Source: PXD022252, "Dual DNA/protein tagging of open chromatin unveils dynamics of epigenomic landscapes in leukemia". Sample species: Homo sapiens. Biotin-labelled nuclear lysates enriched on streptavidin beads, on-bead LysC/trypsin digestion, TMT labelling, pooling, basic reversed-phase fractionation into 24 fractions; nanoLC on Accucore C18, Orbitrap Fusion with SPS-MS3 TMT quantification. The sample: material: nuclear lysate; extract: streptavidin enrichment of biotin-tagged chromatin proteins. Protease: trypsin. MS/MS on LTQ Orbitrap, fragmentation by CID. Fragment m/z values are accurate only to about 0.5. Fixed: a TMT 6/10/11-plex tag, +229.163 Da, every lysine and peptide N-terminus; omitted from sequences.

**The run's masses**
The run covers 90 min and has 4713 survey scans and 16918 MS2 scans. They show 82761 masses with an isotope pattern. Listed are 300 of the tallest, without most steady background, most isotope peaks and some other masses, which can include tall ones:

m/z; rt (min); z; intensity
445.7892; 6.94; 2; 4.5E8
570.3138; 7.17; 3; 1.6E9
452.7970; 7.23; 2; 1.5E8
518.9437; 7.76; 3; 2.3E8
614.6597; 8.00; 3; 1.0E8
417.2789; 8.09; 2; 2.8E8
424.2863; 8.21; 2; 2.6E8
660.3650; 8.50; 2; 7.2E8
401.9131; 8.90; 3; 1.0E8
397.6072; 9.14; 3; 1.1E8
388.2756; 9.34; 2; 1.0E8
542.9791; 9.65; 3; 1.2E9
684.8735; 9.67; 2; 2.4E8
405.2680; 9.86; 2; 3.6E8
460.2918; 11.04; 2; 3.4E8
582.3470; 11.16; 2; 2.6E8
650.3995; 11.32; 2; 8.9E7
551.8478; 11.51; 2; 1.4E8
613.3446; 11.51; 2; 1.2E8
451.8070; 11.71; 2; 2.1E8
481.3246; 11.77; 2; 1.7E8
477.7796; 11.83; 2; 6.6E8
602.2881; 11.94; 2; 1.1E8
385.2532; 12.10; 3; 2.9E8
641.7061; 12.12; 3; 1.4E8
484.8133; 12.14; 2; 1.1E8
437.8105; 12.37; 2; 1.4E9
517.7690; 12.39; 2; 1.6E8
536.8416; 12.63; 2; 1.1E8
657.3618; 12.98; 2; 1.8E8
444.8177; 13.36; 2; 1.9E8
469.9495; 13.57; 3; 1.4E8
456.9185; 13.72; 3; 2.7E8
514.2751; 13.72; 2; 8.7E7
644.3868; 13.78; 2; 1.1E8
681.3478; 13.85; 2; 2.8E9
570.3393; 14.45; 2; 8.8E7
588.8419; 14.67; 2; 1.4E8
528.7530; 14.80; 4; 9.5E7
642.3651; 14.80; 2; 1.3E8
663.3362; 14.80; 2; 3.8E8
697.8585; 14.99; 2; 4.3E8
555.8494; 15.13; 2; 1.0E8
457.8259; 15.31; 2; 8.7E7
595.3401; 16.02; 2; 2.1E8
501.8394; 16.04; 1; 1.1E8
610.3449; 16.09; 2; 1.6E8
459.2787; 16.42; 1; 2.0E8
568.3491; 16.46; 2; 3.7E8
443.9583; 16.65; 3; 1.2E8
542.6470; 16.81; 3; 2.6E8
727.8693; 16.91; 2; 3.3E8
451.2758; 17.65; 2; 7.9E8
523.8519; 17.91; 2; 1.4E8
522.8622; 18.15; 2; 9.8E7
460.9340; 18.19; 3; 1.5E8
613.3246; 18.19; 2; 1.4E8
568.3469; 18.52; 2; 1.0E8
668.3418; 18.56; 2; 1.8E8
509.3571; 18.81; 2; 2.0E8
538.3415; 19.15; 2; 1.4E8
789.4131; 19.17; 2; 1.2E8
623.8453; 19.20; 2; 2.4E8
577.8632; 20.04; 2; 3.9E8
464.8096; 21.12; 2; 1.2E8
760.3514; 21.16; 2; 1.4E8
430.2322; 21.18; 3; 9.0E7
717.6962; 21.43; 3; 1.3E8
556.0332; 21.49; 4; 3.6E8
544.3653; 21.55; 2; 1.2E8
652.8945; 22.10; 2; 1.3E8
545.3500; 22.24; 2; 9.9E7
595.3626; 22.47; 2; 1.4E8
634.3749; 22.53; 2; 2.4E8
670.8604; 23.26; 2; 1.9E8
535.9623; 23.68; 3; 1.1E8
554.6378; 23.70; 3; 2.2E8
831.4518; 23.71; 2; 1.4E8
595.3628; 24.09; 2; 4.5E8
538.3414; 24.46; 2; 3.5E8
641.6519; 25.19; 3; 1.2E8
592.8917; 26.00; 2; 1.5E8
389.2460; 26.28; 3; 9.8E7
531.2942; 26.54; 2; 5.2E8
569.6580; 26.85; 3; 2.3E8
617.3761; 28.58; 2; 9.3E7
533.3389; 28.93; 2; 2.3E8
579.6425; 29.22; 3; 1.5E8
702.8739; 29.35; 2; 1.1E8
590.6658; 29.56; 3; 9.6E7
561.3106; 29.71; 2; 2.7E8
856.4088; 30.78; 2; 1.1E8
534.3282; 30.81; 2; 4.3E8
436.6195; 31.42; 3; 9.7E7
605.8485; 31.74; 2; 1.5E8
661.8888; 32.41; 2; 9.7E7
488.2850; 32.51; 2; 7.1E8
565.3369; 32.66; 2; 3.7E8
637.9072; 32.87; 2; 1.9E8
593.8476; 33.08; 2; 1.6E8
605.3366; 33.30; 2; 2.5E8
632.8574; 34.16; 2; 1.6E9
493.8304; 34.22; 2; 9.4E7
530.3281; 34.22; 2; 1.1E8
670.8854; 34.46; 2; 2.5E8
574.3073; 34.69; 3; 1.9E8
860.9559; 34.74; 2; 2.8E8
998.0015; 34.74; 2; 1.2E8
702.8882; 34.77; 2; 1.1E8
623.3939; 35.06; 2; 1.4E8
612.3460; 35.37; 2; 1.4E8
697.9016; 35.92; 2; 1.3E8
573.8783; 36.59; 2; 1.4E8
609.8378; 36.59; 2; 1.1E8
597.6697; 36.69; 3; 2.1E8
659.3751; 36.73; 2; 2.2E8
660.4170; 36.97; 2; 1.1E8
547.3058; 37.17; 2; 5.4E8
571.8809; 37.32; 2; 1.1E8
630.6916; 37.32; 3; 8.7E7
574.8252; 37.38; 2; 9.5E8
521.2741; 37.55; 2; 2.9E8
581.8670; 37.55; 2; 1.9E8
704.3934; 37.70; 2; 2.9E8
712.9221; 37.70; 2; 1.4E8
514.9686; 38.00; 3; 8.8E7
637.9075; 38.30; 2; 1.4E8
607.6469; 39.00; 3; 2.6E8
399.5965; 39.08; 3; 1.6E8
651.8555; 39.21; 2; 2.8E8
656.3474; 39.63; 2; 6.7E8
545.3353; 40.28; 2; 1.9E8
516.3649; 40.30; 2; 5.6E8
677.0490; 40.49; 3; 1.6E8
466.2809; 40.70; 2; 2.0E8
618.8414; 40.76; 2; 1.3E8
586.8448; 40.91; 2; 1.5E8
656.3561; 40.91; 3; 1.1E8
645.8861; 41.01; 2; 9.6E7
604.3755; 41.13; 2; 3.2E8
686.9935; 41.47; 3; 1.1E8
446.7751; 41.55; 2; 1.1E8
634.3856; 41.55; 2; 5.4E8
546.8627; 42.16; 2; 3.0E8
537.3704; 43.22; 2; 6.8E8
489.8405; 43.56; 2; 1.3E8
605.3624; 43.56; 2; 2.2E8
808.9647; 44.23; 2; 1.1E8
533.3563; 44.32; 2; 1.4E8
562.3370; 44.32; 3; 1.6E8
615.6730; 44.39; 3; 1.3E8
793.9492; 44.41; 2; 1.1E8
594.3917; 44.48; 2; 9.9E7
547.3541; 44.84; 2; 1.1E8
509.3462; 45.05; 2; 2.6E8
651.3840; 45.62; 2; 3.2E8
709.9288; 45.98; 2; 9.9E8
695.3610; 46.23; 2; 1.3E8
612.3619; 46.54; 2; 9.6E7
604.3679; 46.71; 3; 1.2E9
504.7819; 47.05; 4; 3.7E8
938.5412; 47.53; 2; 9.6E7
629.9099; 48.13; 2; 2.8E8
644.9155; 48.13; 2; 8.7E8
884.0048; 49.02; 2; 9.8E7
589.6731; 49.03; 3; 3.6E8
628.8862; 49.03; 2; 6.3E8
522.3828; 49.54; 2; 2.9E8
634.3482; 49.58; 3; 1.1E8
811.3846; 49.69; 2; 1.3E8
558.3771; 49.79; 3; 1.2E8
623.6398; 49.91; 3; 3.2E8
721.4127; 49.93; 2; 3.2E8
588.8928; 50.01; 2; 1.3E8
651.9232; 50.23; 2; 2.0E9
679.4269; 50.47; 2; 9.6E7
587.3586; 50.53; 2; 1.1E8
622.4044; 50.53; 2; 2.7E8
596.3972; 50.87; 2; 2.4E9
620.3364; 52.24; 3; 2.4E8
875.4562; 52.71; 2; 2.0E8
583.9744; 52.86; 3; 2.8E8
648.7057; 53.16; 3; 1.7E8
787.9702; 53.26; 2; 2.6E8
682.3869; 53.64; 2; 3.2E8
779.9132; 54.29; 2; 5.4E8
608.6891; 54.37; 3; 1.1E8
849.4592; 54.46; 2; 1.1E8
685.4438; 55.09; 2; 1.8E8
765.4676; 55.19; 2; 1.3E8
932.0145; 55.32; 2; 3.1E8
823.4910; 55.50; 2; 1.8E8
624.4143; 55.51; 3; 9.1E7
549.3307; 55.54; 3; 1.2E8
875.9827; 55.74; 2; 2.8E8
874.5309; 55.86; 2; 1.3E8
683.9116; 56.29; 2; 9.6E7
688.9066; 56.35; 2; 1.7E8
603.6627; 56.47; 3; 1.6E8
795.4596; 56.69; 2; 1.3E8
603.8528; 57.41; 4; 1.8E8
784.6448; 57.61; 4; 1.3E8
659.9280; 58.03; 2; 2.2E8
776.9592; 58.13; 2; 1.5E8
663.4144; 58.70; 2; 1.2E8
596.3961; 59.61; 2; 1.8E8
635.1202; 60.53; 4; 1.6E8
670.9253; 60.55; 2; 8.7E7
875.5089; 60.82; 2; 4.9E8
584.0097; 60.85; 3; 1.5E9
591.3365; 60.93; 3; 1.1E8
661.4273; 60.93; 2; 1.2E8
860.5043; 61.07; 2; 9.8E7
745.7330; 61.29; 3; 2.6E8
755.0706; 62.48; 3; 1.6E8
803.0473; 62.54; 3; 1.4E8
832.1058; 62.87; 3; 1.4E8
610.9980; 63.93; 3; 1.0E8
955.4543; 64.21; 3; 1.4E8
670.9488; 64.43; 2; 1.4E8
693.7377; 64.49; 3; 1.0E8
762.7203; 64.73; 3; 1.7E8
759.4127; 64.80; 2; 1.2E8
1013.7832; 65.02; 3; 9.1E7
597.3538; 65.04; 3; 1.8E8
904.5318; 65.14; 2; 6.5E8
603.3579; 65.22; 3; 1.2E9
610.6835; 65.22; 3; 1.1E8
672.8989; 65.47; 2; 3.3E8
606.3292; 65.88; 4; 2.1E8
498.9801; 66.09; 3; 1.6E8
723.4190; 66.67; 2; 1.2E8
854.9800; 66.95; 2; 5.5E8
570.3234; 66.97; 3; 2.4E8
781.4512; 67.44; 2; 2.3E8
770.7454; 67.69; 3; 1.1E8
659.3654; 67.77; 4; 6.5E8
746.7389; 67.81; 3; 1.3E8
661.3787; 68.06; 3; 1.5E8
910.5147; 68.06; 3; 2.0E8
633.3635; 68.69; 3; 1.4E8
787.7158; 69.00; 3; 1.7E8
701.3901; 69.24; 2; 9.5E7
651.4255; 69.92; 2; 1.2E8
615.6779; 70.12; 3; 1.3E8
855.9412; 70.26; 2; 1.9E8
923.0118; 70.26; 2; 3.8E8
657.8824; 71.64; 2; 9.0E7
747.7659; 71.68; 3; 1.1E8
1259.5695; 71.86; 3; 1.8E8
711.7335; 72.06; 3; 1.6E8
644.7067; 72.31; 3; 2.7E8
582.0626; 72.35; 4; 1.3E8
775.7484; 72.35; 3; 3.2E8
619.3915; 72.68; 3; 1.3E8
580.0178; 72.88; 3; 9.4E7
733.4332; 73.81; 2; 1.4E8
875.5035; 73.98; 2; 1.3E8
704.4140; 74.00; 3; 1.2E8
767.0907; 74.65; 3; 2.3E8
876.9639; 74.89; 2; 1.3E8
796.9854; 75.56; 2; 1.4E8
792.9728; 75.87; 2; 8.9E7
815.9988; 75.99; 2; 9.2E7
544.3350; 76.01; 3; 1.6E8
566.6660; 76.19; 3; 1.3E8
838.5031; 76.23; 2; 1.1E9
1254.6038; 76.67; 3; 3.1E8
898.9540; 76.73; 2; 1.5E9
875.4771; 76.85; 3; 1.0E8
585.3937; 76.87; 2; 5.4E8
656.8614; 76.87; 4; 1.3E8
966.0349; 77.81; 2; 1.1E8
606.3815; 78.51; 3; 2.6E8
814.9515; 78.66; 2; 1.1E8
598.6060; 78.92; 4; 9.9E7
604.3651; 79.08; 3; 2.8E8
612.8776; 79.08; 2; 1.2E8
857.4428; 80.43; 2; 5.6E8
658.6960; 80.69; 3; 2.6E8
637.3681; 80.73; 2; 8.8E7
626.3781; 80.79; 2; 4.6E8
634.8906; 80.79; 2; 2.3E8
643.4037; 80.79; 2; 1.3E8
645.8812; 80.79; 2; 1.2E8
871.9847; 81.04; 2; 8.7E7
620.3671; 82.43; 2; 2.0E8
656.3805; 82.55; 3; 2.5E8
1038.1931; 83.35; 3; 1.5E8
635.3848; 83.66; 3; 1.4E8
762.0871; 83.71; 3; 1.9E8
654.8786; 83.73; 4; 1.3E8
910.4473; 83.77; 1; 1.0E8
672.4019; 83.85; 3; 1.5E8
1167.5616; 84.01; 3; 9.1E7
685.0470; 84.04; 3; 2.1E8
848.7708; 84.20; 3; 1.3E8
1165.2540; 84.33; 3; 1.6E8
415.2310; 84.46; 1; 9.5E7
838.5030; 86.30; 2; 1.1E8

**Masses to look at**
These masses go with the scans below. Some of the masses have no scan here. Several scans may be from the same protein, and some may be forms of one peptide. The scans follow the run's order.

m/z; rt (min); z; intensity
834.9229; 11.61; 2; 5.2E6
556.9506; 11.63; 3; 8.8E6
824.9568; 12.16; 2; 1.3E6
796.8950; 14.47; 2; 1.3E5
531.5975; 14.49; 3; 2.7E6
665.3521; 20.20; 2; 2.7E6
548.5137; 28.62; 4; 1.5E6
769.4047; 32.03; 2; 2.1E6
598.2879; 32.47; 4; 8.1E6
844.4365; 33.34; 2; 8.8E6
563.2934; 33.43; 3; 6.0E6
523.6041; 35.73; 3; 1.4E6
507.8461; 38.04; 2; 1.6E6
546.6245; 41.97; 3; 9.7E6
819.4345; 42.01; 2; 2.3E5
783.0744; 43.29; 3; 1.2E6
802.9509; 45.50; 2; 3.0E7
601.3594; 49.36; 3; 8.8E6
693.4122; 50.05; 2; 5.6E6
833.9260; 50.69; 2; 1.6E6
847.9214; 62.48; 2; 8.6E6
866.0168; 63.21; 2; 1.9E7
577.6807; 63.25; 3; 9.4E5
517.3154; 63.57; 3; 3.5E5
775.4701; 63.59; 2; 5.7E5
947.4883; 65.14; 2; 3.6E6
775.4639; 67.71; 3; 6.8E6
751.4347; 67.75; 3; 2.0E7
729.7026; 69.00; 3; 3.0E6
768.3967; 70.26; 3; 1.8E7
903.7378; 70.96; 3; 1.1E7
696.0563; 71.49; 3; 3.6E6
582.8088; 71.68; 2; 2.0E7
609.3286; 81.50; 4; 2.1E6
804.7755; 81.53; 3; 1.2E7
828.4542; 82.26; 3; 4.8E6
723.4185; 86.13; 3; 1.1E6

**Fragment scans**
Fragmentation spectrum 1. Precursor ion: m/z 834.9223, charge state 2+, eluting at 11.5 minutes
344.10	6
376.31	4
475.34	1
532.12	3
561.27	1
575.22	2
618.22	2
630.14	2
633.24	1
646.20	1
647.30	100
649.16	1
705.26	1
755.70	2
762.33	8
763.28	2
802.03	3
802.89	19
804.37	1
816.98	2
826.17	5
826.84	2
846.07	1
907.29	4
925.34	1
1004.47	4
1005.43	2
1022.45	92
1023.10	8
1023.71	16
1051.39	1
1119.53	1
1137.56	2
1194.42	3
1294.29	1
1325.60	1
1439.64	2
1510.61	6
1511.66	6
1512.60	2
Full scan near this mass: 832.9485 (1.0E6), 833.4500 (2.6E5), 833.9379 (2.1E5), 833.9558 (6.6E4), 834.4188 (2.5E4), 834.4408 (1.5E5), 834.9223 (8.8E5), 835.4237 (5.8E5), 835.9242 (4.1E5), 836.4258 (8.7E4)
Marked peaks: 344.10 b1 | 376.31 y1 | 532.12 b3 | 561.27 y3 | 618.22 y4 | 647.30 b4 | 762.33 y6 | 763.28 y6 13C | 1004.47 y8-H2O | 1022.45 y8 | 1051.39 b8 | 1194.42 y10
Interpretation: NMGDPYGSGGQK, probability 99%

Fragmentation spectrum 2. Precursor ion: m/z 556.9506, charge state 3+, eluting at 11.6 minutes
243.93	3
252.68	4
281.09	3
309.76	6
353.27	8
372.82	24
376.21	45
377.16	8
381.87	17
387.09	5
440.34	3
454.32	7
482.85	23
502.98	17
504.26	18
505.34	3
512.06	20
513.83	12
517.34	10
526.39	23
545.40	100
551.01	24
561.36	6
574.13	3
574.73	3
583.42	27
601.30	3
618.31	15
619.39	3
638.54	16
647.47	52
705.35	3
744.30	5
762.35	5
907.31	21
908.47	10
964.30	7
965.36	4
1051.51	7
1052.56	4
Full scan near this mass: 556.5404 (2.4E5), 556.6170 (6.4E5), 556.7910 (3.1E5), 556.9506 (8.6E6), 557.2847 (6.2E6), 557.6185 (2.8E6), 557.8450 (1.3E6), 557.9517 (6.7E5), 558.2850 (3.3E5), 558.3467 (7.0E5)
The same neutral mass as scan 1, at another charge and at about the same time. The peaks in common include scan 1's b8, y1, y3, y4 and y6.
Marked peaks: 252.68 y2²⁺ | 281.09 y3²⁺ | 309.76 y4²⁺ | 353.27 y5²⁺ | 372.82 y6-H2O²⁺ or b5²⁺ | 376.21 y1 | 377.16 y1 13C | 381.87 y6²⁺ | 482.85 b7²⁺ | 502.98 y8-H2O²⁺ | 504.26 y2 | 505.34 y2 13C | 512.06 y8²⁺ | 517.34 b8-H2O²⁺ | 526.39 b8²⁺ | 551.01 prec-H2O³⁺ | 561.36 y3 | 583.42 b10²⁺ | 601.30 y4-NH3 | 618.31 y4 | 619.39 y4 13C | 638.54 b11-H2O²⁺ | 647.47 b11²⁺ | 705.35 y5 | 744.30 b5 | 762.35 y6 | 907.31 b6 | 908.47 b6 13C | 964.30 b7 | 965.36 b7 13C | 1051.51 b8 | 1052.56 b8 13C
Interpretation: NMGDPYGSGGQK, probability 99%

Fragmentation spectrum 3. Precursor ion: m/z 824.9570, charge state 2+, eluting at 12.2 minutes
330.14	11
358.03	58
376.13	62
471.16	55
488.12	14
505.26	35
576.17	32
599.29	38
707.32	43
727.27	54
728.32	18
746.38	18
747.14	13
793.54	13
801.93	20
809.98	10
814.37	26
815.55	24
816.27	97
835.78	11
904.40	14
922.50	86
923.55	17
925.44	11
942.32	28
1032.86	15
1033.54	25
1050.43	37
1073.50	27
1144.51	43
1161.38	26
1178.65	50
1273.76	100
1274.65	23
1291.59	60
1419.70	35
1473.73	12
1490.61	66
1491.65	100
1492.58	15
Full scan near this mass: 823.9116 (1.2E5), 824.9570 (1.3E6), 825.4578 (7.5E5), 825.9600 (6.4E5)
Marked peaks: 330.14 a1 | 358.03 b1 | 376.13 y1 | 471.16 b2 | 488.12 y2-NH3 | 505.26 y2 | 576.17 y3 | 599.29 b3 | 707.32 y4 | 727.27 b4 | 728.32 b4 13C | 814.37 b5 | 816.27 prec-H2O²⁺ | 904.40 y6-H2O | 922.50 y6 | 923.55 y6 13C | 925.44 b6-NH3 | 942.32 b6 | 1033.54 y7-NH3 | 1050.43 y7 | 1073.50 b7 | 1144.51 b8 | 1161.38 y8-NH3 | 1178.65 y8 | 1273.76 b9 | 1274.65 b9 13C | 1291.59 y9
Interpretation: QLQQSQMAEK, probability 99%

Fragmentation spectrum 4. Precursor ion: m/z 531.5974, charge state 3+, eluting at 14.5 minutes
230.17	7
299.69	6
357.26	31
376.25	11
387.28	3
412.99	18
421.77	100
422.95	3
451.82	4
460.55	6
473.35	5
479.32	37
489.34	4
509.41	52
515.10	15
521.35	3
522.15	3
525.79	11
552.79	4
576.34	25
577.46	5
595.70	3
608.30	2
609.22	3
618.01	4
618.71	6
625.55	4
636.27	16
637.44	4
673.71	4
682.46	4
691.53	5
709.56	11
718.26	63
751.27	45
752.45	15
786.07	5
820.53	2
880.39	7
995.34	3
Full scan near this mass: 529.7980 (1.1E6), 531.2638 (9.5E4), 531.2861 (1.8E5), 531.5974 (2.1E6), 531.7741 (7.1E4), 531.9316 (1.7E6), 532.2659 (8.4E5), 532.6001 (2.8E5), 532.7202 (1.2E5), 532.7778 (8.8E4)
Marked peaks: 357.26 y4²⁺ | 376.25 y1 | 412.99 y5-H2O²⁺ or y5-NH3²⁺ | 421.77 y5²⁺ | 479.32 y6²⁺ or a2 | 489.34 y2 | 509.41 b6²⁺ | 525.79 prec-H2O³⁺ | 552.79 b7²⁺ | 576.34 y3 | 577.46 y3 13C | 608.30 a3 | 609.22 b8²⁺ | 625.55 y8²⁺ | 636.27 b3 | 637.44 b3 13C | 751.27 b4 | 752.45 b4 13C | 880.39 b5
Interpretation: NYEDEDSLK + a sodium ion in place of a proton (+21.982 Da) (site open), probability 90%

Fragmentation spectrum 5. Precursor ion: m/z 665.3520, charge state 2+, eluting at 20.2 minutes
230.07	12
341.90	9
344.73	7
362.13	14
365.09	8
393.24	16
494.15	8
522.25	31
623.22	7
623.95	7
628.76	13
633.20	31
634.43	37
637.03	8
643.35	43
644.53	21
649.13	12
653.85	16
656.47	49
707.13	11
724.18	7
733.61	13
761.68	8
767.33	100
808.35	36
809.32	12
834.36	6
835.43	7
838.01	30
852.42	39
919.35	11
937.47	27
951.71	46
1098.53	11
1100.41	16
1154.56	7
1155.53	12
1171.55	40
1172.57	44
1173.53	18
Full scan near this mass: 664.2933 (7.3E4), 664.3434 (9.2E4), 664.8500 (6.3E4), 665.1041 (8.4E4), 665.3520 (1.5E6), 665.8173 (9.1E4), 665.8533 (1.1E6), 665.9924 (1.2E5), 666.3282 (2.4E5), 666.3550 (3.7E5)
Marked peaks: 362.13 y3-NH3 | 365.09 a1 | 393.24 b1 | 494.15 a2 | 522.25 b2 | 623.22 b3 | 656.47 prec-H2O²⁺ | 724.18 b4 | 808.35 y7 | 809.32 y7 13C | 834.36 b5-H2O | 835.43 b5-NH3 | 852.42 b5 | 919.35 y8-H2O | 937.47 y8 | 1098.53 b7 | 1155.53 b8
Interpretation: YETTQVFGR, probability 99%

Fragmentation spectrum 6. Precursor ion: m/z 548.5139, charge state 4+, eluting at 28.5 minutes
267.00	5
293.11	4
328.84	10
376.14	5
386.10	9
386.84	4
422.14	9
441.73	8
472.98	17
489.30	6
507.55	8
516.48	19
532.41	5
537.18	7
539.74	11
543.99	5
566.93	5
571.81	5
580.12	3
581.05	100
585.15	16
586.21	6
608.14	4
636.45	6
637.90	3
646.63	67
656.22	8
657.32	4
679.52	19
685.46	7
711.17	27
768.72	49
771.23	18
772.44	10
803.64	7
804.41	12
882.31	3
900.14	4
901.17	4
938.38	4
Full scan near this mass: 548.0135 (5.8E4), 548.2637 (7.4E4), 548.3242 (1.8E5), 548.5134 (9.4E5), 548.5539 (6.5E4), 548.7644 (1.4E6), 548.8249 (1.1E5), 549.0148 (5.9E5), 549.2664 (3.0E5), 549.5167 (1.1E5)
Marked peaks: 267.00 y2-H2O | 293.11 y4²⁺ | 328.84 y5²⁺ | 386.10 y6²⁺ | 422.14 y3 | 441.73 y7-H2O²⁺ | 472.98 b4²⁺ | 516.48 b5²⁺ or y8²⁺ | 581.05 y9²⁺ or b6²⁺ | 585.15 y4 | 586.21 y4 13C | 646.63 b7²⁺ | 656.22 y5 | 657.32 y5 13C | 685.46 b2-NH3 | 711.17 b8²⁺ | 768.72 b9²⁺ | 771.23 y6 | 882.31 y7-H2O | 900.14 y7
Interpretation: DKLESEMEDAYHEH, probability 99%

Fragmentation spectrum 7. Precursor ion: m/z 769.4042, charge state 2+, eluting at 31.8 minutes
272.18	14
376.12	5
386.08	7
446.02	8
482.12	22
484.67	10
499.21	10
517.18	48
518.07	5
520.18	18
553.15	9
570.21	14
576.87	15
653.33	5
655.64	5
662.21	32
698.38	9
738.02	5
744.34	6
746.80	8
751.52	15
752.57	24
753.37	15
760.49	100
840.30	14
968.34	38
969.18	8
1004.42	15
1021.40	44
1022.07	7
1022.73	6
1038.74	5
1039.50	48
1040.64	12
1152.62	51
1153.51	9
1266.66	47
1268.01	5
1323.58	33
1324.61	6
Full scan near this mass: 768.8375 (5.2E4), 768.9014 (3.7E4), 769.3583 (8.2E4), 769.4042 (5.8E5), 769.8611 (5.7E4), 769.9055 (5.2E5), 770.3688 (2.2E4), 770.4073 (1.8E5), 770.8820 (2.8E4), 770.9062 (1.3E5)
Marked peaks: 272.18 y3 | 386.08 y4 | 446.02 b2 | 482.12 y5-NH3 | 499.21 y5 or b3-H2O | 517.18 b3 | 518.07 b3 13C | 553.15 y6-NH3 | 570.21 y6 | 698.38 y8 | 760.49 prec-H2O²⁺ | 840.30 b6 | 968.34 b8 | 969.18 b8 13C | 1004.42 y11-NH3 | 1021.40 y11 | 1039.50 b9 | 1040.64 b9 13C | 1152.62 b10 | 1153.51 b10 13C | 1266.66 b11 | 1323.58 b12 | 1324.61 b12 13C
Interpretation: TDAPPEGAALNGPV, probability 99%

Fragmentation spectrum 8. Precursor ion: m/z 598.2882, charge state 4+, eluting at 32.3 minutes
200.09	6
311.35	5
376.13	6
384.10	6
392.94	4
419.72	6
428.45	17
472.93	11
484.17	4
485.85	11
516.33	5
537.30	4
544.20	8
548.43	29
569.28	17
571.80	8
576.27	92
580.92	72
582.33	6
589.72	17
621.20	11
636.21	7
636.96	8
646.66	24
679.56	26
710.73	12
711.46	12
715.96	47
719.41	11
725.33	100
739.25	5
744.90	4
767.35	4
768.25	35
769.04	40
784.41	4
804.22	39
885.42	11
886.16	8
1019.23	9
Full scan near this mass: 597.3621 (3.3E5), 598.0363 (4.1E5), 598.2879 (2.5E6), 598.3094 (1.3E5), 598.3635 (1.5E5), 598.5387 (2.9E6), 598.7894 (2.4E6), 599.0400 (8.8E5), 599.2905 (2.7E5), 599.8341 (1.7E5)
Against scan 6, the neutral mass is about 199.10 Da heavier. The peaks in common include that scan's b4²⁺, b7²⁺, b8²⁺ and b9²⁺. Moved by the same mass, divided by the ion's charge: scan 6's y3 to 621.20 (y5 here), y4 to 784.41 (y6 here), y4²⁺ to 392.94 (y6²⁺ here), y5²⁺ to 428.45 (y7²⁺ here), y6²⁺ to 485.85 (y8²⁺ here).
Marked peaks: 200.09 y2-H2O | 311.35 y5²⁺ | 392.94 y6²⁺ | 428.45 y7²⁺ | 472.93 b4²⁺ | 484.17 y4 | 485.85 y8²⁺ | 516.33 b5²⁺ | 580.92 b6²⁺ | 621.20 y5 | 646.66 b7²⁺ | 679.56 b13³⁺ | 710.73 b8²⁺ | 725.33 b14³⁺ | 767.35 y6-NH3 | 768.25 b9²⁺ | 784.41 y6 | 804.22 b10²⁺ | 885.42 b11²⁺
Interpretation: DKLESEMEDAYHEHQA, probability 99%

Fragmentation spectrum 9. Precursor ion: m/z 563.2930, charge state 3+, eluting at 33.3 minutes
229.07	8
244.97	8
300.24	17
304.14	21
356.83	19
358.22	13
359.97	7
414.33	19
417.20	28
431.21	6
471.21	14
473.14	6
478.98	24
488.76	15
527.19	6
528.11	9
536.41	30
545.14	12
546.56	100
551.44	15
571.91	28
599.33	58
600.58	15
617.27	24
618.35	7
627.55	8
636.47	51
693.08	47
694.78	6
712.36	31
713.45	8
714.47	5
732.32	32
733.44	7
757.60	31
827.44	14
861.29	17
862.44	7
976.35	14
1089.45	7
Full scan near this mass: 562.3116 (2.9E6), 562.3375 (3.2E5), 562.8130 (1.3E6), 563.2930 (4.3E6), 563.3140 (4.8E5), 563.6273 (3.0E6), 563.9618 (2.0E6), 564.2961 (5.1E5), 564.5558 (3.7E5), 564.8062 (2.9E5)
Marked peaks: 300.24 b3²⁺ or y5-H2O²⁺ | 304.14 y2 | 356.83 b4²⁺ | 358.22 b1 | 414.33 b5²⁺ | 417.20 y3 | 431.21 y7²⁺ | 471.21 b2 | 478.98 b6²⁺ | 488.76 y8²⁺ | 527.19 b7-H2O²⁺ | 536.41 b7²⁺ | 545.14 y9²⁺ | 571.91 b8²⁺ | 599.33 b3 | 617.27 y5 | 618.35 y5 13C | 636.47 b9²⁺ | 693.08 b10²⁺ | 712.36 b4 | 713.45 b4 13C | 732.32 y6 | 733.44 y6 13C | 757.60 b11²⁺ | 827.44 b5 | 861.29 y7 | 862.44 y7 13C | 976.35 y8 | 1089.45 y9
Interpretation: QLQLDEDAELER, probability 99%

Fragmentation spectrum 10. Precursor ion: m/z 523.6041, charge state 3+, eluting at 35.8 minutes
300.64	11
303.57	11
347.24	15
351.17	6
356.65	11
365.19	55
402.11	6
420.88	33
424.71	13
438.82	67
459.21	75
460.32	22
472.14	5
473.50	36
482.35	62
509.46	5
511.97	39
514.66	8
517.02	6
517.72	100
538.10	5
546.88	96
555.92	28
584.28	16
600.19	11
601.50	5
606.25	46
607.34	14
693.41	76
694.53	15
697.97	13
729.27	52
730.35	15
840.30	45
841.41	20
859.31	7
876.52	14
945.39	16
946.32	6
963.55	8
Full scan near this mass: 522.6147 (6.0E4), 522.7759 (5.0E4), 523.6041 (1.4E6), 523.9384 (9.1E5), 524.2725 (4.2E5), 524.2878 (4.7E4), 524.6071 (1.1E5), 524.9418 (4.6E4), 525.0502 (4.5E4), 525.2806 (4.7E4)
Marked peaks: 300.64 b3²⁺ | 303.57 y5²⁺ | 347.24 y6²⁺ | 402.11 y3 | 420.88 y7²⁺ | 438.82 b5²⁺ | 459.21 y4 | 460.32 y4 13C | 472.14 b2 | 473.50 b6-H2O²⁺ | 482.35 b6²⁺ | 517.72 prec-H2O³⁺ | 546.88 b7-H2O²⁺ | 555.92 b7²⁺ | 584.28 b8²⁺ | 600.19 b3 | 606.25 y5 or y10²⁺ | 693.41 y6 | 694.53 y6 13C | 697.97 b10²⁺ | 729.27 b4 | 730.35 b4 13C | 840.30 y7 | 841.41 y7 13C | 859.31 b5-NH3 | 876.52 b5 | 945.39 b6-H2O | 946.32 b6-H2O 13C | 963.55 b6
Interpretation: QNQEFSFGNLR, probability 99%

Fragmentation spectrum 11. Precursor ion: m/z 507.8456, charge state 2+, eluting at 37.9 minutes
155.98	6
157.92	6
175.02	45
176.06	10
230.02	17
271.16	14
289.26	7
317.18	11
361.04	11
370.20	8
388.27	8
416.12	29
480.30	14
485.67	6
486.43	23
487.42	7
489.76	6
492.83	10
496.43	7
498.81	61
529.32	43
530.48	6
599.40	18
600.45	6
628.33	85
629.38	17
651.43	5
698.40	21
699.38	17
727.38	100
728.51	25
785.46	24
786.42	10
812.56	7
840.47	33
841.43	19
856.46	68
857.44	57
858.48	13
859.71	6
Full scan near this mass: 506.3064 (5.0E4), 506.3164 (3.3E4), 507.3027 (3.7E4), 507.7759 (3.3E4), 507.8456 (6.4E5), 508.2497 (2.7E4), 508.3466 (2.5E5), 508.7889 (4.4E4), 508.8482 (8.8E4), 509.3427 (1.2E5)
Marked peaks: no ion series assigned
Interpretation: no confident match

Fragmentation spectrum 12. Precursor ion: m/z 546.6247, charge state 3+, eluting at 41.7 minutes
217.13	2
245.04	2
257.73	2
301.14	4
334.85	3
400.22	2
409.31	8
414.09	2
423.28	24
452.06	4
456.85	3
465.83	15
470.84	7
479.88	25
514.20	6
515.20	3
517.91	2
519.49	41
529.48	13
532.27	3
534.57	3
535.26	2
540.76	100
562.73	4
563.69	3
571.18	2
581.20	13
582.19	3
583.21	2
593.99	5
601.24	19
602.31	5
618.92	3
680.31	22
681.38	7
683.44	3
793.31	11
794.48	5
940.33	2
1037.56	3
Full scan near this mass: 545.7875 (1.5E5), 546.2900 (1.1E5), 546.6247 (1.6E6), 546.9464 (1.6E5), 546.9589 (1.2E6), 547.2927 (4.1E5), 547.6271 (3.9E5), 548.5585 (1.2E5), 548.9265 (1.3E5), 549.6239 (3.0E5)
Marked peaks: 301.14 b3²⁺ | 423.28 b5²⁺ | 452.06 y3 | 479.88 b6²⁺ | 514.20 b2 | 519.49 y8²⁺ | 529.48 b7²⁺ | 540.76 prec-H2O³⁺ | 562.73 y9²⁺ | 581.20 y4 | 582.19 y4 13C | 593.99 b8²⁺ | 601.24 b3 | 602.31 b3 13C | 680.31 y5 or b4-H2O | 793.31 y6 | 794.48 y6 13C | 940.33 y7 | 1037.56 y8
Interpretation: FHSPFIVENYR, probability 99%

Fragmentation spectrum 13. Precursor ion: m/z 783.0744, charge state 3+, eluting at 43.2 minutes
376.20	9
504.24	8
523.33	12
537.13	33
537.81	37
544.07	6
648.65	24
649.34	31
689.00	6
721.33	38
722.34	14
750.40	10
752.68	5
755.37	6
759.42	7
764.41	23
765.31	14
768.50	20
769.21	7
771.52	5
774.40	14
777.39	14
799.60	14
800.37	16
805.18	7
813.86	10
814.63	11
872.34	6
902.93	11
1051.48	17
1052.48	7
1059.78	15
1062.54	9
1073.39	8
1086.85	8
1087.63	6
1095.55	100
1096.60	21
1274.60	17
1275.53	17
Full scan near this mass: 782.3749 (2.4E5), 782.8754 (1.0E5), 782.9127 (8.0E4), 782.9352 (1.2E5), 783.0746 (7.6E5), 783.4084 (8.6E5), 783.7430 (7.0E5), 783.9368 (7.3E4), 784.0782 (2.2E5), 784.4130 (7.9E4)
Marked peaks: no ion series assigned
Interpretation: no reliable match

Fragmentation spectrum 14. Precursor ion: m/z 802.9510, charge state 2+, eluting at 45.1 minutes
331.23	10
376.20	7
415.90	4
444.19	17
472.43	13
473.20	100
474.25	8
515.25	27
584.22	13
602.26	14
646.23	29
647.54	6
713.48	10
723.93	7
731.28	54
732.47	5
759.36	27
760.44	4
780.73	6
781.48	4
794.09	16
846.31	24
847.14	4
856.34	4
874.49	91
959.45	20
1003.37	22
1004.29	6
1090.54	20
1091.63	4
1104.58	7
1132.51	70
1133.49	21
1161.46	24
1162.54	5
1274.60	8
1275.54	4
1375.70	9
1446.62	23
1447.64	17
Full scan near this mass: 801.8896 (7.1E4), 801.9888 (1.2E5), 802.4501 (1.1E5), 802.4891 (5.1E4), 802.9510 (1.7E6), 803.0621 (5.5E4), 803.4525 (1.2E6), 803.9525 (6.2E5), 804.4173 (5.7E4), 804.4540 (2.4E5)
Marked peaks: 331.23 b1 | 376.20 y1 | 444.19 b2 | 473.20 y2 | 474.25 y2 13C | 515.25 b3 | 584.22 y3-H2O | 602.26 y3 | 646.23 b4 | 731.28 y4 | 732.47 y4 13C | 759.36 b5 | 760.44 b5 13C | 794.09 prec-H2O²⁺ | 846.31 y5 | 847.14 y5 13C | 856.34 b6-H2O | 874.49 b6 | 959.45 y6 | 1003.37 b7 | 1004.29 b7 13C | 1090.54 y7 | 1091.63 y7 13C | 1104.58 a8 | 1132.51 b8 | 1133.49 b8 13C | 1161.46 y8 | 1162.54 y8 13C | 1274.60 y9 | 1275.54 y9 13C
Interpretation: TLAMLDEEPK, probability 99%

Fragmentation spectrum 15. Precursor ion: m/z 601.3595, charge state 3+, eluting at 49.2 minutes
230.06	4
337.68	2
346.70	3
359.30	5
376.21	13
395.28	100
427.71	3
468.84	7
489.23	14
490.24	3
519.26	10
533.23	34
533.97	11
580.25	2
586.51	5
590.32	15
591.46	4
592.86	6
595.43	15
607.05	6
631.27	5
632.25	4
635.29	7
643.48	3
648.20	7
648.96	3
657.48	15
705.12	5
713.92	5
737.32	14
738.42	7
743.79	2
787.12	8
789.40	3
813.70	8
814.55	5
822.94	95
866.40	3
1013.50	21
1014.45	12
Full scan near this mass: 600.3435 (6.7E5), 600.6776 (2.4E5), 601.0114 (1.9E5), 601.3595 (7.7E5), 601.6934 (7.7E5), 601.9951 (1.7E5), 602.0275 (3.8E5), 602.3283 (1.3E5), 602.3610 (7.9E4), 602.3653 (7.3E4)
Marked peaks: 337.68 b2²⁺ | 376.21 y1 | 395.28 b3²⁺ | 468.84 b4²⁺ | 489.23 y2 | 490.24 y2 13C | 533.23 b5²⁺ | 590.32 y3 | 591.46 y3 13C | 595.43 prec-H2O³⁺ | 657.48 b7²⁺ | 713.92 b8²⁺ | 737.32 y4 | 738.42 y4 13C | 789.40 b3 | 866.40 y5 | 1013.50 y6 | 1014.45 y6 13C
Interpretation: KSDFEFTLK, probability 99%

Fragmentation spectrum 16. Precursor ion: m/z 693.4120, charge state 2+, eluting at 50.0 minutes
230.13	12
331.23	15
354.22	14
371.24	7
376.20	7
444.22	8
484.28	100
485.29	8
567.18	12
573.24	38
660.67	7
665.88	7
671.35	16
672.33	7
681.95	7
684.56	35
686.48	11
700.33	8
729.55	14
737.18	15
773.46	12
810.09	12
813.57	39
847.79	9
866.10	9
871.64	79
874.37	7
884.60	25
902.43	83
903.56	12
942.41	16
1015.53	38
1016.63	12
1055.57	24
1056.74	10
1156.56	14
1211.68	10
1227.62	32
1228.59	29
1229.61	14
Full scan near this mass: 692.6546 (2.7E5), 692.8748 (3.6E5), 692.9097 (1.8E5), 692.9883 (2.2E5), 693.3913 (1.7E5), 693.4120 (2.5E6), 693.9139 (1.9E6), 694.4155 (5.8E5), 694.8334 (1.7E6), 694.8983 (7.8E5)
Marked peaks: 331.23 b1 | 354.22 y3-NH3 | 371.24 y3 | 444.22 b2 | 484.28 y4 | 485.29 y4 13C | 573.24 b3 | 684.56 prec-H2O²⁺ | 686.48 b4 | 700.33 y6 | 773.46 b5 | 813.57 y7 | 874.37 a6 | 902.43 b6 | 903.56 b6 13C | 942.41 y8 | 1015.53 b7 | 1016.63 b7 13C | 1055.57 y9 | 1056.74 y9 13C | 1211.68 b9
Interpretation: TIEISELPVR, probability 99%

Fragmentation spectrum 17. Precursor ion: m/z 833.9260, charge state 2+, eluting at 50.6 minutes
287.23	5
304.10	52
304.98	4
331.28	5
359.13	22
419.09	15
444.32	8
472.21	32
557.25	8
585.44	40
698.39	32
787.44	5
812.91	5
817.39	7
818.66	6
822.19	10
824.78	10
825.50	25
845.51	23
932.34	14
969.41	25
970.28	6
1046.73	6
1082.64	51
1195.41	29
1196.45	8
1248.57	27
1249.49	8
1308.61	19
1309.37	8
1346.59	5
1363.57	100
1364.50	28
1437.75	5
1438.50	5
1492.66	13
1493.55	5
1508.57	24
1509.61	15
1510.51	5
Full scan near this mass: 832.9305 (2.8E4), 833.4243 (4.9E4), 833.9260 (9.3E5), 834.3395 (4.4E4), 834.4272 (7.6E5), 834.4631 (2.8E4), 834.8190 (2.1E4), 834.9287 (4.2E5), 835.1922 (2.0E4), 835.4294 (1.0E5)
Marked peaks: 287.23 y2-NH3 | 304.10 y2 | 331.28 a1 | 359.13 b1 | 419.09 y3 | 444.32 a2 | 472.21 b2 | 557.25 a3 | 585.44 b3 | 698.39 b4 | 817.39 a5 | 822.19 y7 | 824.78 prec-H2O²⁺ | 845.51 b5 | 932.34 b6 | 969.41 y8 | 970.28 y8 13C | 1046.73 b7 | 1082.64 y9 | 1195.41 y10 | 1196.45 y10 13C | 1248.57 b9 | 1249.49 b9 13C | 1308.61 y11 | 1346.59 b10-NH3 | 1363.57 b10 | 1364.50 b10 13C | 1492.66 b11 | 1493.55 b11 13C
Interpretation: ELILFSNSDN[+0.9840]ER, probability 99%

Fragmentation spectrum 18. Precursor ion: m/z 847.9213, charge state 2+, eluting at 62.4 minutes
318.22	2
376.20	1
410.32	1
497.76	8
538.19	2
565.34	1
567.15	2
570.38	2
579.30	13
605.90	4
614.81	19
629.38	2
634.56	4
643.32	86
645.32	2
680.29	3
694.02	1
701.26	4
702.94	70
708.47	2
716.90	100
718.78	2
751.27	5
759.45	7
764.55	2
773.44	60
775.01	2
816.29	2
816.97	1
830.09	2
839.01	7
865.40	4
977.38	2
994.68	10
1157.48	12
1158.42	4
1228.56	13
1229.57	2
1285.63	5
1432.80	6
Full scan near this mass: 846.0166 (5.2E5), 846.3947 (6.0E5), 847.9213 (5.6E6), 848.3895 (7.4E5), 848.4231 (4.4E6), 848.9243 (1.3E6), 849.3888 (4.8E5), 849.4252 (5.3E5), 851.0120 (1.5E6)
Marked peaks: 497.76 b7²⁺ | 538.19 y5 | 567.15 b3 | 579.30 b8²⁺ | 614.81 b9²⁺ | 643.32 b10²⁺ | 680.29 b4 | 701.26 y6 | 716.90 b11²⁺ | 751.27 b5 | 773.44 b12²⁺ | 839.01 prec-H2O²⁺ | 865.40 b6 | 977.38 b7-NH3 | 1157.48 b8 | 1158.42 b8 13C | 1228.56 b9 | 1229.57 b9 13C | 1285.63 b10 | 1432.80 b11
Interpretation: HAELANEYAGFLM, probability 99%

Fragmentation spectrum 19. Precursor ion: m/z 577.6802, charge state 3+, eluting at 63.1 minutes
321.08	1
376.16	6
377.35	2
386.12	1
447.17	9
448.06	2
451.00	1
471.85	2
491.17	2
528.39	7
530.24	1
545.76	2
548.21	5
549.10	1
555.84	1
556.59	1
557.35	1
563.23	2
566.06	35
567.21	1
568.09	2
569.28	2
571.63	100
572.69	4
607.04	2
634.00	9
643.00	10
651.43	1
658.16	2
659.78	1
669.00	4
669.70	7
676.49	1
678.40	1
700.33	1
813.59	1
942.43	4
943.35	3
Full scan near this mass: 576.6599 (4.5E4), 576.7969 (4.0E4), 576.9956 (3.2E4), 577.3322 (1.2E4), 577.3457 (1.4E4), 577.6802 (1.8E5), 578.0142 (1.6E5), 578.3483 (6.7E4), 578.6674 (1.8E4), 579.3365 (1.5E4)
Marked peaks: 376.16 y1 | 377.35 y1 13C | 447.17 y2 | 448.06 y2 13C | 471.85 b6²⁺ | 528.39 b7²⁺ | 548.21 y3 | 549.10 y3 13C | 566.06 y8²⁺ | 571.63 prec-H2O³⁺ | 634.00 b9-H2O²⁺ | 643.00 b9²⁺ | 942.43 b6 | 943.35 b6 13C
Interpretation: EELVLELQTAK, probability 99%

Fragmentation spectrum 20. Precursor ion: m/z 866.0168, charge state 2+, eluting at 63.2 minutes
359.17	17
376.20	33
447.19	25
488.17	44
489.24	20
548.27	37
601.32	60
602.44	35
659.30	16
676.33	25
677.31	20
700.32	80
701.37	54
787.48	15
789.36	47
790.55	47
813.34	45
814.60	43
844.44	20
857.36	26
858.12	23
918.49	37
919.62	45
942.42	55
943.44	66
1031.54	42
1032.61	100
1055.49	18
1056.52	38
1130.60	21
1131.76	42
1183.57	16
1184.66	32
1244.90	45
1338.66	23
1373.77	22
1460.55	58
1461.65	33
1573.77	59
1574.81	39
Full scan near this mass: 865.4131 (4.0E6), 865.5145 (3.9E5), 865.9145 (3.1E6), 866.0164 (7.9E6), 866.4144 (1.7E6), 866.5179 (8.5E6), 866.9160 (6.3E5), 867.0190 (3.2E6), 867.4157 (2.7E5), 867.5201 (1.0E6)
The same neutral mass as scan 19, at another charge and at about the same time. Recurring here: that scan's b6, y1, y2 and y3.
Marked peaks: 359.17 b1 | 376.20 y1 | 447.19 y2 | 488.17 b2 | 548.27 y3 | 601.32 b3 | 659.30 y4-NH3 | 676.33 y4 | 700.32 b4 | 789.36 y5 | 813.34 b5 | 918.49 y6 | 942.42 b6 | 1031.54 y7 | 1055.49 b7 | 1130.60 y8 | 1183.57 b8 | 1338.66 b10-NH3
Interpretation: EELVLELQTAK, probability 99%

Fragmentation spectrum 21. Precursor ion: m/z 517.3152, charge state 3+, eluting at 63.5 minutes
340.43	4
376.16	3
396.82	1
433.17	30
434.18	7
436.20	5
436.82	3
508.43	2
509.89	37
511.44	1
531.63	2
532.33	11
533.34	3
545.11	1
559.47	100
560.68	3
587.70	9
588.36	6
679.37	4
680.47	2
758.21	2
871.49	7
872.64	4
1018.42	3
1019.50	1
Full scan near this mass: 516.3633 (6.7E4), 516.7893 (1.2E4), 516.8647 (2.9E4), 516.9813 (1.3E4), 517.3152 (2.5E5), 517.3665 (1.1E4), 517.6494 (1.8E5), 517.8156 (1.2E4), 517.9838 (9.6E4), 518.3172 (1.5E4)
Marked peaks: 376.16 y1 | 433.17 y2 | 434.18 y2 13C | 436.20 b7²⁺ | 509.89 b8²⁺ | 532.33 y3 or y8²⁺ | 559.47 b9²⁺ | 587.70 b10²⁺ | 679.37 y4 | 680.47 y4 13C | 871.49 b7 | 872.64 b7 13C | 1018.42 b8 | 1019.50 b8 13C
Interpretation: SLGGDVLFVGK, probability 99%

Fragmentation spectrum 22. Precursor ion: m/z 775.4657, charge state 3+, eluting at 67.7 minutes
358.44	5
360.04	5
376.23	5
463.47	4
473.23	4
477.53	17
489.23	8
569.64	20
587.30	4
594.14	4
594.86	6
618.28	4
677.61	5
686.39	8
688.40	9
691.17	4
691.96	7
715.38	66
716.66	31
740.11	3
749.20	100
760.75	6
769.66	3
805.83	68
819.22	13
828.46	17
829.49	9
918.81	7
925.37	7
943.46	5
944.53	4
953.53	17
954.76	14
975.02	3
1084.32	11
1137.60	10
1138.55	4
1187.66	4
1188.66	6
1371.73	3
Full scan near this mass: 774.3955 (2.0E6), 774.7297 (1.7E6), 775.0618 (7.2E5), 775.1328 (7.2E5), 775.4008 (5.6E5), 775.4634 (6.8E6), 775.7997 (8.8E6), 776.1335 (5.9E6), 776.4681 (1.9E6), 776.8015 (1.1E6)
Marked peaks: 376.23 y1 | 477.53 b5²⁺ | 489.23 y2 | 569.64 b7²⁺ | 587.30 b1 | 594.14 y8²⁺ | 618.28 y3 | 686.39 y10²⁺ | 688.40 b2 | 715.38 y4 | 749.20 b10²⁺ | 805.83 b11²⁺ | 819.22 y13²⁺ | 828.46 y5 | 829.49 y5 13C | 943.46 y6 | 944.53 y6 13C | 953.53 b5 | 975.02 b14²⁺ | 1137.60 b7 | 1138.55 b7 13C | 1187.66 y8 | 1371.73 y10
Interpretation: KTPPAPSPFDLPELK, probability 99%

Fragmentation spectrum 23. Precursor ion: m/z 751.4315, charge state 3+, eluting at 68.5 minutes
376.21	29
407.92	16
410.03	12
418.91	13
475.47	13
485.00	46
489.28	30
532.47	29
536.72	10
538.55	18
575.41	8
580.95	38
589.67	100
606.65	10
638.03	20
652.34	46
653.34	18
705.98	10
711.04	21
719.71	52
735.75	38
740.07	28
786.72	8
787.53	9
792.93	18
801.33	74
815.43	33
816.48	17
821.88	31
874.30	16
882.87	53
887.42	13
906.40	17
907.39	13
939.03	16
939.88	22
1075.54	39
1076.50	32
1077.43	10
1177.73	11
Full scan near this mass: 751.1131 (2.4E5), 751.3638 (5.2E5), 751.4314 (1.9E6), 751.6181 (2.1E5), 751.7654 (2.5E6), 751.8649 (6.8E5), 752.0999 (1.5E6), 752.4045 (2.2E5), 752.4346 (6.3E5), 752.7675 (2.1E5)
Marked peaks: 376.21 y1 | 418.91 b6²⁺ | 475.47 b7²⁺ | 489.28 y2 | 532.47 b8²⁺ | 538.55 y6²⁺ | 589.67 b9²⁺ | 638.03 b10²⁺ | 652.34 y3 | 653.34 y3 13C | 719.71 b11²⁺ | 801.33 b12²⁺ | 815.43 y4 | 816.48 y4 13C | 882.87 b13²⁺ | 939.03 b14²⁺ | 1075.54 y6 | 1076.50 y6 13C | 1177.73 b9
Interpretation: IALHTALNNPYYYLK, probability 99%

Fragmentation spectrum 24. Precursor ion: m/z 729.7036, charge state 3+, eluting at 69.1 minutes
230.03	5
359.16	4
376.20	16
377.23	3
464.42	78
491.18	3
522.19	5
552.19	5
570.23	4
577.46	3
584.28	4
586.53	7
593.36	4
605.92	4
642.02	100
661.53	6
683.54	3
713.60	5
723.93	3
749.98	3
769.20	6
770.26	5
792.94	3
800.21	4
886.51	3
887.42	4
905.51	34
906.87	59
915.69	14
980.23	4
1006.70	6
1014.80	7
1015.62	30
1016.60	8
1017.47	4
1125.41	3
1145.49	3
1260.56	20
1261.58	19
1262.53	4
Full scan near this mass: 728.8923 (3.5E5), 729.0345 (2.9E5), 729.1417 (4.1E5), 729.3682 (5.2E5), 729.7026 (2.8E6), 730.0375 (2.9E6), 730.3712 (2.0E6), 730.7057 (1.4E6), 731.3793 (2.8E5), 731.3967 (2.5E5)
Marked peaks: no ion series assigned
Interpretation: unidentified

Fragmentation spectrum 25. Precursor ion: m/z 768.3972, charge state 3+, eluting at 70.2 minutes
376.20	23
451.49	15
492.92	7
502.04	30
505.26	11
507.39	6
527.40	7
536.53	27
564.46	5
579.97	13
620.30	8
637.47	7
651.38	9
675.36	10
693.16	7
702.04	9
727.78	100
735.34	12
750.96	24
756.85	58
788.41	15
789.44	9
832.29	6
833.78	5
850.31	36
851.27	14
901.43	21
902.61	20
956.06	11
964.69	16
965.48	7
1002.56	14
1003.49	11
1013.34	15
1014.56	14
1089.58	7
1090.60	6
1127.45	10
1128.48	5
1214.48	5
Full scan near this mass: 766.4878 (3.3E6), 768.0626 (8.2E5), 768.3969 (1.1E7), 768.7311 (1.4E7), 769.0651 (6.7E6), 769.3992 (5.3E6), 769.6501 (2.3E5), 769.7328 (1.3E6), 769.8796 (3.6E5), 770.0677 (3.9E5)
Marked peaks: 376.20 y1 | 505.26 y2 | 507.39 y6²⁺ | 536.53 b8-H2O²⁺ | 564.46 y7²⁺ | 579.97 b9-H2O²⁺ | 620.30 y3 | 651.38 y9²⁺ | 675.36 b4 | 702.04 y10²⁺ | 727.78 b11²⁺ | 735.34 y4 | 788.41 b5 | 789.44 b5 13C | 832.29 y5-H2O | 850.31 y5 | 851.27 y5 13C | 901.43 b6 | 964.69 b15²⁺ | 1002.56 b7 | 1013.34 y6 | 1089.58 b8 | 1090.60 b8 13C | 1127.45 y7 | 1128.48 y7 13C | 1214.48 y8
Interpretation: IFGQLLTSSNYDDDEK, probability 99%

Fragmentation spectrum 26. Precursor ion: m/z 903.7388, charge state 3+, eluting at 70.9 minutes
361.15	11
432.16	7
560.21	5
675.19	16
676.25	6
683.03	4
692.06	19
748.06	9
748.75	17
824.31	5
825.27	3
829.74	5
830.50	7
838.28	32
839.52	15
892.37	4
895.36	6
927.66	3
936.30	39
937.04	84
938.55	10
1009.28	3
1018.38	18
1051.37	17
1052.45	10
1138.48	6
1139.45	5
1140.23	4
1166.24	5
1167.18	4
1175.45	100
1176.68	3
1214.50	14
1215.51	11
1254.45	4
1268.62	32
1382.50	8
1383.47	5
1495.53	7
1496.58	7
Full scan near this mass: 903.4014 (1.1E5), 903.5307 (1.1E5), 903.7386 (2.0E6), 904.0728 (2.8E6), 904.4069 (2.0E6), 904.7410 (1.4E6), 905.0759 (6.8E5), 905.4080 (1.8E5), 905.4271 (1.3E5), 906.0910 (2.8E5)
Marked peaks: 361.15 y2 | 432.16 y3 | 560.21 y4 | 675.19 y5 | 676.25 y5 13C | 692.06 b12²⁺ | 748.75 b13²⁺ | 824.31 b6 | 825.27 b6 13C | 829.74 b14²⁺ | 838.28 y6 | 895.36 b7 | 936.30 b16²⁺ | 1018.38 b17²⁺ | 1051.37 y8 | 1052.45 y8 13C | 1138.48 b10 | 1175.45 b20²⁺ | 1214.50 y9 | 1215.51 y9 13C | 1382.50 b12 | 1383.47 b12 13C | 1495.53 b13 | 1496.58 b13 13C
Interpretation: GMDSGFAGGEDEIYNVYDQAWR, probability 99%

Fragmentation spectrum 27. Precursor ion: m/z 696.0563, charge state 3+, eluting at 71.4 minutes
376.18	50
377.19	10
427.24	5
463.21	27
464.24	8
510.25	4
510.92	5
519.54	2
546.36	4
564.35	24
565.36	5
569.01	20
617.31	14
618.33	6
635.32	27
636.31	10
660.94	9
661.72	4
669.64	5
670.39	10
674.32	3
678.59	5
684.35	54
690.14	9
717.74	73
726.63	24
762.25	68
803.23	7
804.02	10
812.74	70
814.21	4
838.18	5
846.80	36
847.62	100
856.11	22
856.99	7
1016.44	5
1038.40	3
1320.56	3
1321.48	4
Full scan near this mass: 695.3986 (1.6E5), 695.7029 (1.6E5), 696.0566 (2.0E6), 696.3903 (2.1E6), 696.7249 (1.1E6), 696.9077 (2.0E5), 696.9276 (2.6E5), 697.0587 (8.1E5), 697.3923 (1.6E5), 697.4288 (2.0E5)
Marked peaks: 376.18 y1 | 377.19 y1 13C | 463.21 y2 | 464.24 y2 13C | 510.25 b7-H2O²⁺ | 546.36 y3-H2O | 564.35 y3 | 565.36 y3 13C | 569.01 b8²⁺ | 617.31 y4-H2O or b9-H2O²⁺ | 635.32 y4 | 636.31 y4 13C | 660.94 b10-H2O²⁺ | 669.64 b10²⁺ | 726.63 b11²⁺ | 762.25 b12²⁺ | 812.74 b13²⁺ | 846.80 b14-H2O²⁺ | 856.11 b14²⁺ | 1320.56 b10-H2O | 1321.48 b10-NH3
Interpretation: GFQQISFVN[+0.9840]SIATSK, probability 70% or GFQQ[+0.9840]ISFVNSIATSK, probability 10%
The fragments leave the site open.

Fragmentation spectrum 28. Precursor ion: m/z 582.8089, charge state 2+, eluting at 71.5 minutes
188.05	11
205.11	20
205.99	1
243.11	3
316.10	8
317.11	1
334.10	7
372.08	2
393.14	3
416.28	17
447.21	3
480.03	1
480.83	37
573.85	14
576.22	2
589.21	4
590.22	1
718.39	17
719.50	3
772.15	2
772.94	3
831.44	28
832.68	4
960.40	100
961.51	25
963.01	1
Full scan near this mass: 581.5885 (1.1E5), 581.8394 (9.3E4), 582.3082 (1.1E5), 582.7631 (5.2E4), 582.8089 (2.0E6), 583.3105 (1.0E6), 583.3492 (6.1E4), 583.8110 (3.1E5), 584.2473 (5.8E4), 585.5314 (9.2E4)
Marked peaks: 188.05 y1-NH3 | 205.11 y1 | 316.10 y2-H2O | 334.10 y2 | 393.14 b1 | 447.21 y3 | 573.85 prec-H2O²⁺ | 576.22 y4 | 589.21 b3 | 590.22 b3 13C | 718.39 b4 | 719.50 b4 13C | 831.44 b5 | 960.40 b6 | 961.51 b6 13C
Interpretation: YPVELEW, probability 99%

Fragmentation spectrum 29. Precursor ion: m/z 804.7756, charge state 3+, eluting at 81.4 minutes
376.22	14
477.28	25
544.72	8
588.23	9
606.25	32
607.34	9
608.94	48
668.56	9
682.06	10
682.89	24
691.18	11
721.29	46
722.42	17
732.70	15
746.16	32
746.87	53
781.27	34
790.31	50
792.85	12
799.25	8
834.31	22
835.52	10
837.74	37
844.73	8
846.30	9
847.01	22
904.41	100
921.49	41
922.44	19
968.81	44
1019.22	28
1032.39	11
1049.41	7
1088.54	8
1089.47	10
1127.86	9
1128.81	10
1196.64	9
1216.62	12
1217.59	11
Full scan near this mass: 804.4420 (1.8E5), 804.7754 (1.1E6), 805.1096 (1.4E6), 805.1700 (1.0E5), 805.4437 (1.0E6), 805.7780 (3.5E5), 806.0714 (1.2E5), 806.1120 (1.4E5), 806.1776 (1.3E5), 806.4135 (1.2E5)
Marked peaks: 376.22 y1 | 477.28 y2 | 544.72 b7²⁺ | 588.23 y3-H2O | 606.25 y3 | 607.34 y3 13C | 608.94 b8²⁺ | 721.29 y4 | 722.42 y4 13C | 746.87 b10²⁺ | 790.31 b11²⁺ | 834.31 y5 | 846.30 b12²⁺ | 904.41 b5 | 921.49 y6 | 922.44 y6 13C | 968.81 b14²⁺ | 1019.22 b15²⁺ | 1032.39 y7-NH3 | 1049.41 y7 | 1088.54 b7 | 1196.64 y8 | 1216.62 b8 | 1217.59 b8 13C
Interpretation: RIEEFLAQFQSLDETK, probability 99%

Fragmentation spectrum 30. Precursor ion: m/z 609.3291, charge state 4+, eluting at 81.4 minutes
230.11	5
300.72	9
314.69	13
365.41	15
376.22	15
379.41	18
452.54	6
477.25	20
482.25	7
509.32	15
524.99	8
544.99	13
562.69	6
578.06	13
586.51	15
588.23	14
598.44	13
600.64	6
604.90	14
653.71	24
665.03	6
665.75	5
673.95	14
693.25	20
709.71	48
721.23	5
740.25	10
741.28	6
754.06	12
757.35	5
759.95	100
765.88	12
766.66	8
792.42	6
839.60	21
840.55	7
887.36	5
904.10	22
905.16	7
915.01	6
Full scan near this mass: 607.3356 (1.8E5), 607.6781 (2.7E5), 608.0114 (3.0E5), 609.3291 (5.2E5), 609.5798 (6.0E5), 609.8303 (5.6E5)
Marked peaks: no ion series assigned
Interpretation: unknown

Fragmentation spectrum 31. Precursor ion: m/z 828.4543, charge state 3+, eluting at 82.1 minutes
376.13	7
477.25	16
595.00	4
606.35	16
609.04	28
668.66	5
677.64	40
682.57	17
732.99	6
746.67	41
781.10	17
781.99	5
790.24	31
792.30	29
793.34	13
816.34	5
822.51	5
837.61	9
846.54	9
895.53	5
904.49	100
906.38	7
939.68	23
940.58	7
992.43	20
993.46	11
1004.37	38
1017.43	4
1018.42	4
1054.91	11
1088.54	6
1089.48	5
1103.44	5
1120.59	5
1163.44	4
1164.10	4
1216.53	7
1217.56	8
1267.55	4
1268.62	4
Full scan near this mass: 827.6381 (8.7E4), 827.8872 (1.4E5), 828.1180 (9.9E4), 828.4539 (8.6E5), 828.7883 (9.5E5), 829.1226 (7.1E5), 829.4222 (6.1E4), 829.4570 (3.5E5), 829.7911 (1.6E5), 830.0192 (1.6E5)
Marked peaks: 376.13 y1 | 477.25 y2 | 606.35 y3 | 609.04 b8²⁺ | 677.64 y4 | 682.57 b9²⁺ | 746.67 b10²⁺ | 781.10 b11-H2O²⁺ | 790.24 y12²⁺ or b11²⁺ | 792.30 y5 | 793.34 y5 13C | 822.51 prec-H2O³⁺ | 837.61 b12-H2O²⁺ | 846.54 b12²⁺ | 904.49 b5 | 939.68 b14²⁺ | 992.43 y7 | 993.46 y7 13C | 1004.37 b15²⁺ | 1017.43 b6 | 1054.91 b16²⁺ | 1088.54 b7 | 1089.48 b7 13C | 1120.59 y8 | 1216.53 b8 | 1267.55 y9 | 1268.62 y9 13C
Interpretation: RIEEFLAQFQSLDAETK, probability 99%

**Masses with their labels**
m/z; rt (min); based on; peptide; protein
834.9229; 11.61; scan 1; NMGDPYGSGGQK; SFPQ
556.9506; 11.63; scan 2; NMGDPYGSGGQK; SFPQ
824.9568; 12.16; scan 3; QLQQSQMAEK; KIF4A
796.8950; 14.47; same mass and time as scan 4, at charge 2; NYEDEDSLK, carrying a sodium ion in place of a proton (+21.982 Da) at an undetermined site; TOP2A
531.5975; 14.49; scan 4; NYEDEDSLK, carrying a sodium ion in place of a proton (+21.982 Da) at an undetermined site; TOP2A
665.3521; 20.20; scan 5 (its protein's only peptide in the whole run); YETTQVFGR; KAT2B (rests on one peptide)
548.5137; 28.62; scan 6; DKLESEMEDAYHEH; SFPQ
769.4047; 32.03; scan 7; TDAPPEGAALNGPV; PPP6R2
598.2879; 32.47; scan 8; DKLESEMEDAYHEHQA; SFPQ
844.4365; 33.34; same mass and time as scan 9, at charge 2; QLQLDEDAELER; RFC1
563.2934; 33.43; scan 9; QLQLDEDAELER; RFC1
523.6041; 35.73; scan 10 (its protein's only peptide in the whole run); QNQEFSFGNLR; CWF19L2 (rests on one peptide)
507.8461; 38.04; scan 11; unassigned; -
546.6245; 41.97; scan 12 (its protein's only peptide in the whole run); FHSPFIVENYR; MSH3 (rests on one peptide)
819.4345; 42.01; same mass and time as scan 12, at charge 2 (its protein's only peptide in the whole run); FHSPFIVENYR; MSH3 (rests on one peptide)
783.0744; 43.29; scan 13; unassigned; -
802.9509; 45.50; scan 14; TLAMLDEEPK; RFC1
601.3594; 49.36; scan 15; KSDFEFTLK; KIF4A (or a close relative)
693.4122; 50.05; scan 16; TIEISELPVR; TOP2A
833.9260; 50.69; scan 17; ELILFSNSDN[+0.9840]ER; TOP2A (or a close relative)
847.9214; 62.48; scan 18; HAELANEYAGFLM; ANAPC1
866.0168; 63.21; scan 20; EELVLELQTAK; KIF4A
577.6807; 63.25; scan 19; EELVLELQTAK; KIF4A
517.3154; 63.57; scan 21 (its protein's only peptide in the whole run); SLGGDVLFVGK; XRN2 (rests on one peptide)
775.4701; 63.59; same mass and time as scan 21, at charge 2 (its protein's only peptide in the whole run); SLGGDVLFVGK; XRN2 (rests on one peptide)
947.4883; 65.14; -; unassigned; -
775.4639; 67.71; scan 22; KTPPAPSPFDLPELK; KIF4A
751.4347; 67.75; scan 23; IALHTALNNPYYYLK; ORC3
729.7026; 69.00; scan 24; unassigned; -
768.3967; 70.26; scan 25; IFGQLLTSSNYDDDEK; TOP2A (or a close relative)
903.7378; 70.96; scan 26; GMDSGFAGGEDEIYNVYDQAWR; SNW1
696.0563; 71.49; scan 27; GFQQISFVN[+0.9840]SIATSK (uncertain); TOP2A, if the peptide is right
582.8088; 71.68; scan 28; YPVELEW; PPAT
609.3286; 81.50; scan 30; unassigned; -
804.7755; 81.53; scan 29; RIEEFLAQFQSLDETK; ORC3
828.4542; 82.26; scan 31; RIEEFLAQFQSLDAETK; a variant or close relative of ORC3
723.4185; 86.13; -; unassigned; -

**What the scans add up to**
- Scans 1, 2, 6 and 8: 3 peptides of Splicing factor, proline- and glutamine-rich (SFPQ, P23246). These scans cover residues 517-532 and 619-630 of its 707 residues.
- Scans 3, 15, 19, 20 and 22: 4 peptides of Chromosome-associated kinesin KIF4A (KIF4A, O95239). These scans cover residues 129-137, 576-586, 937-946 and 1180-1194 of its 1232 residues. 1 of the peptides could also come from a close relative.
- Scans 4, 16, 17 and 25: 4 peptides of DNA topoisomerase 2-alpha (TOP2A, P11388). These scans cover residues 141-156, 521-529, 702-713 and 920-929 of its 1531 residues. 2 of the peptides could also come from a close relative. Scan 27 may belong here too.
- Scans 9 and 14: 2 peptides of Replication factor C subunit 1 (RFC1, P35251). These scans cover residues 206-217 and 228-237 of its 1148 residues.
- Scans 23, 29 and 31: 3 peptides of Origin recognition complex subunit 3 (ORC3, Q9UBD5) or of its close relatives.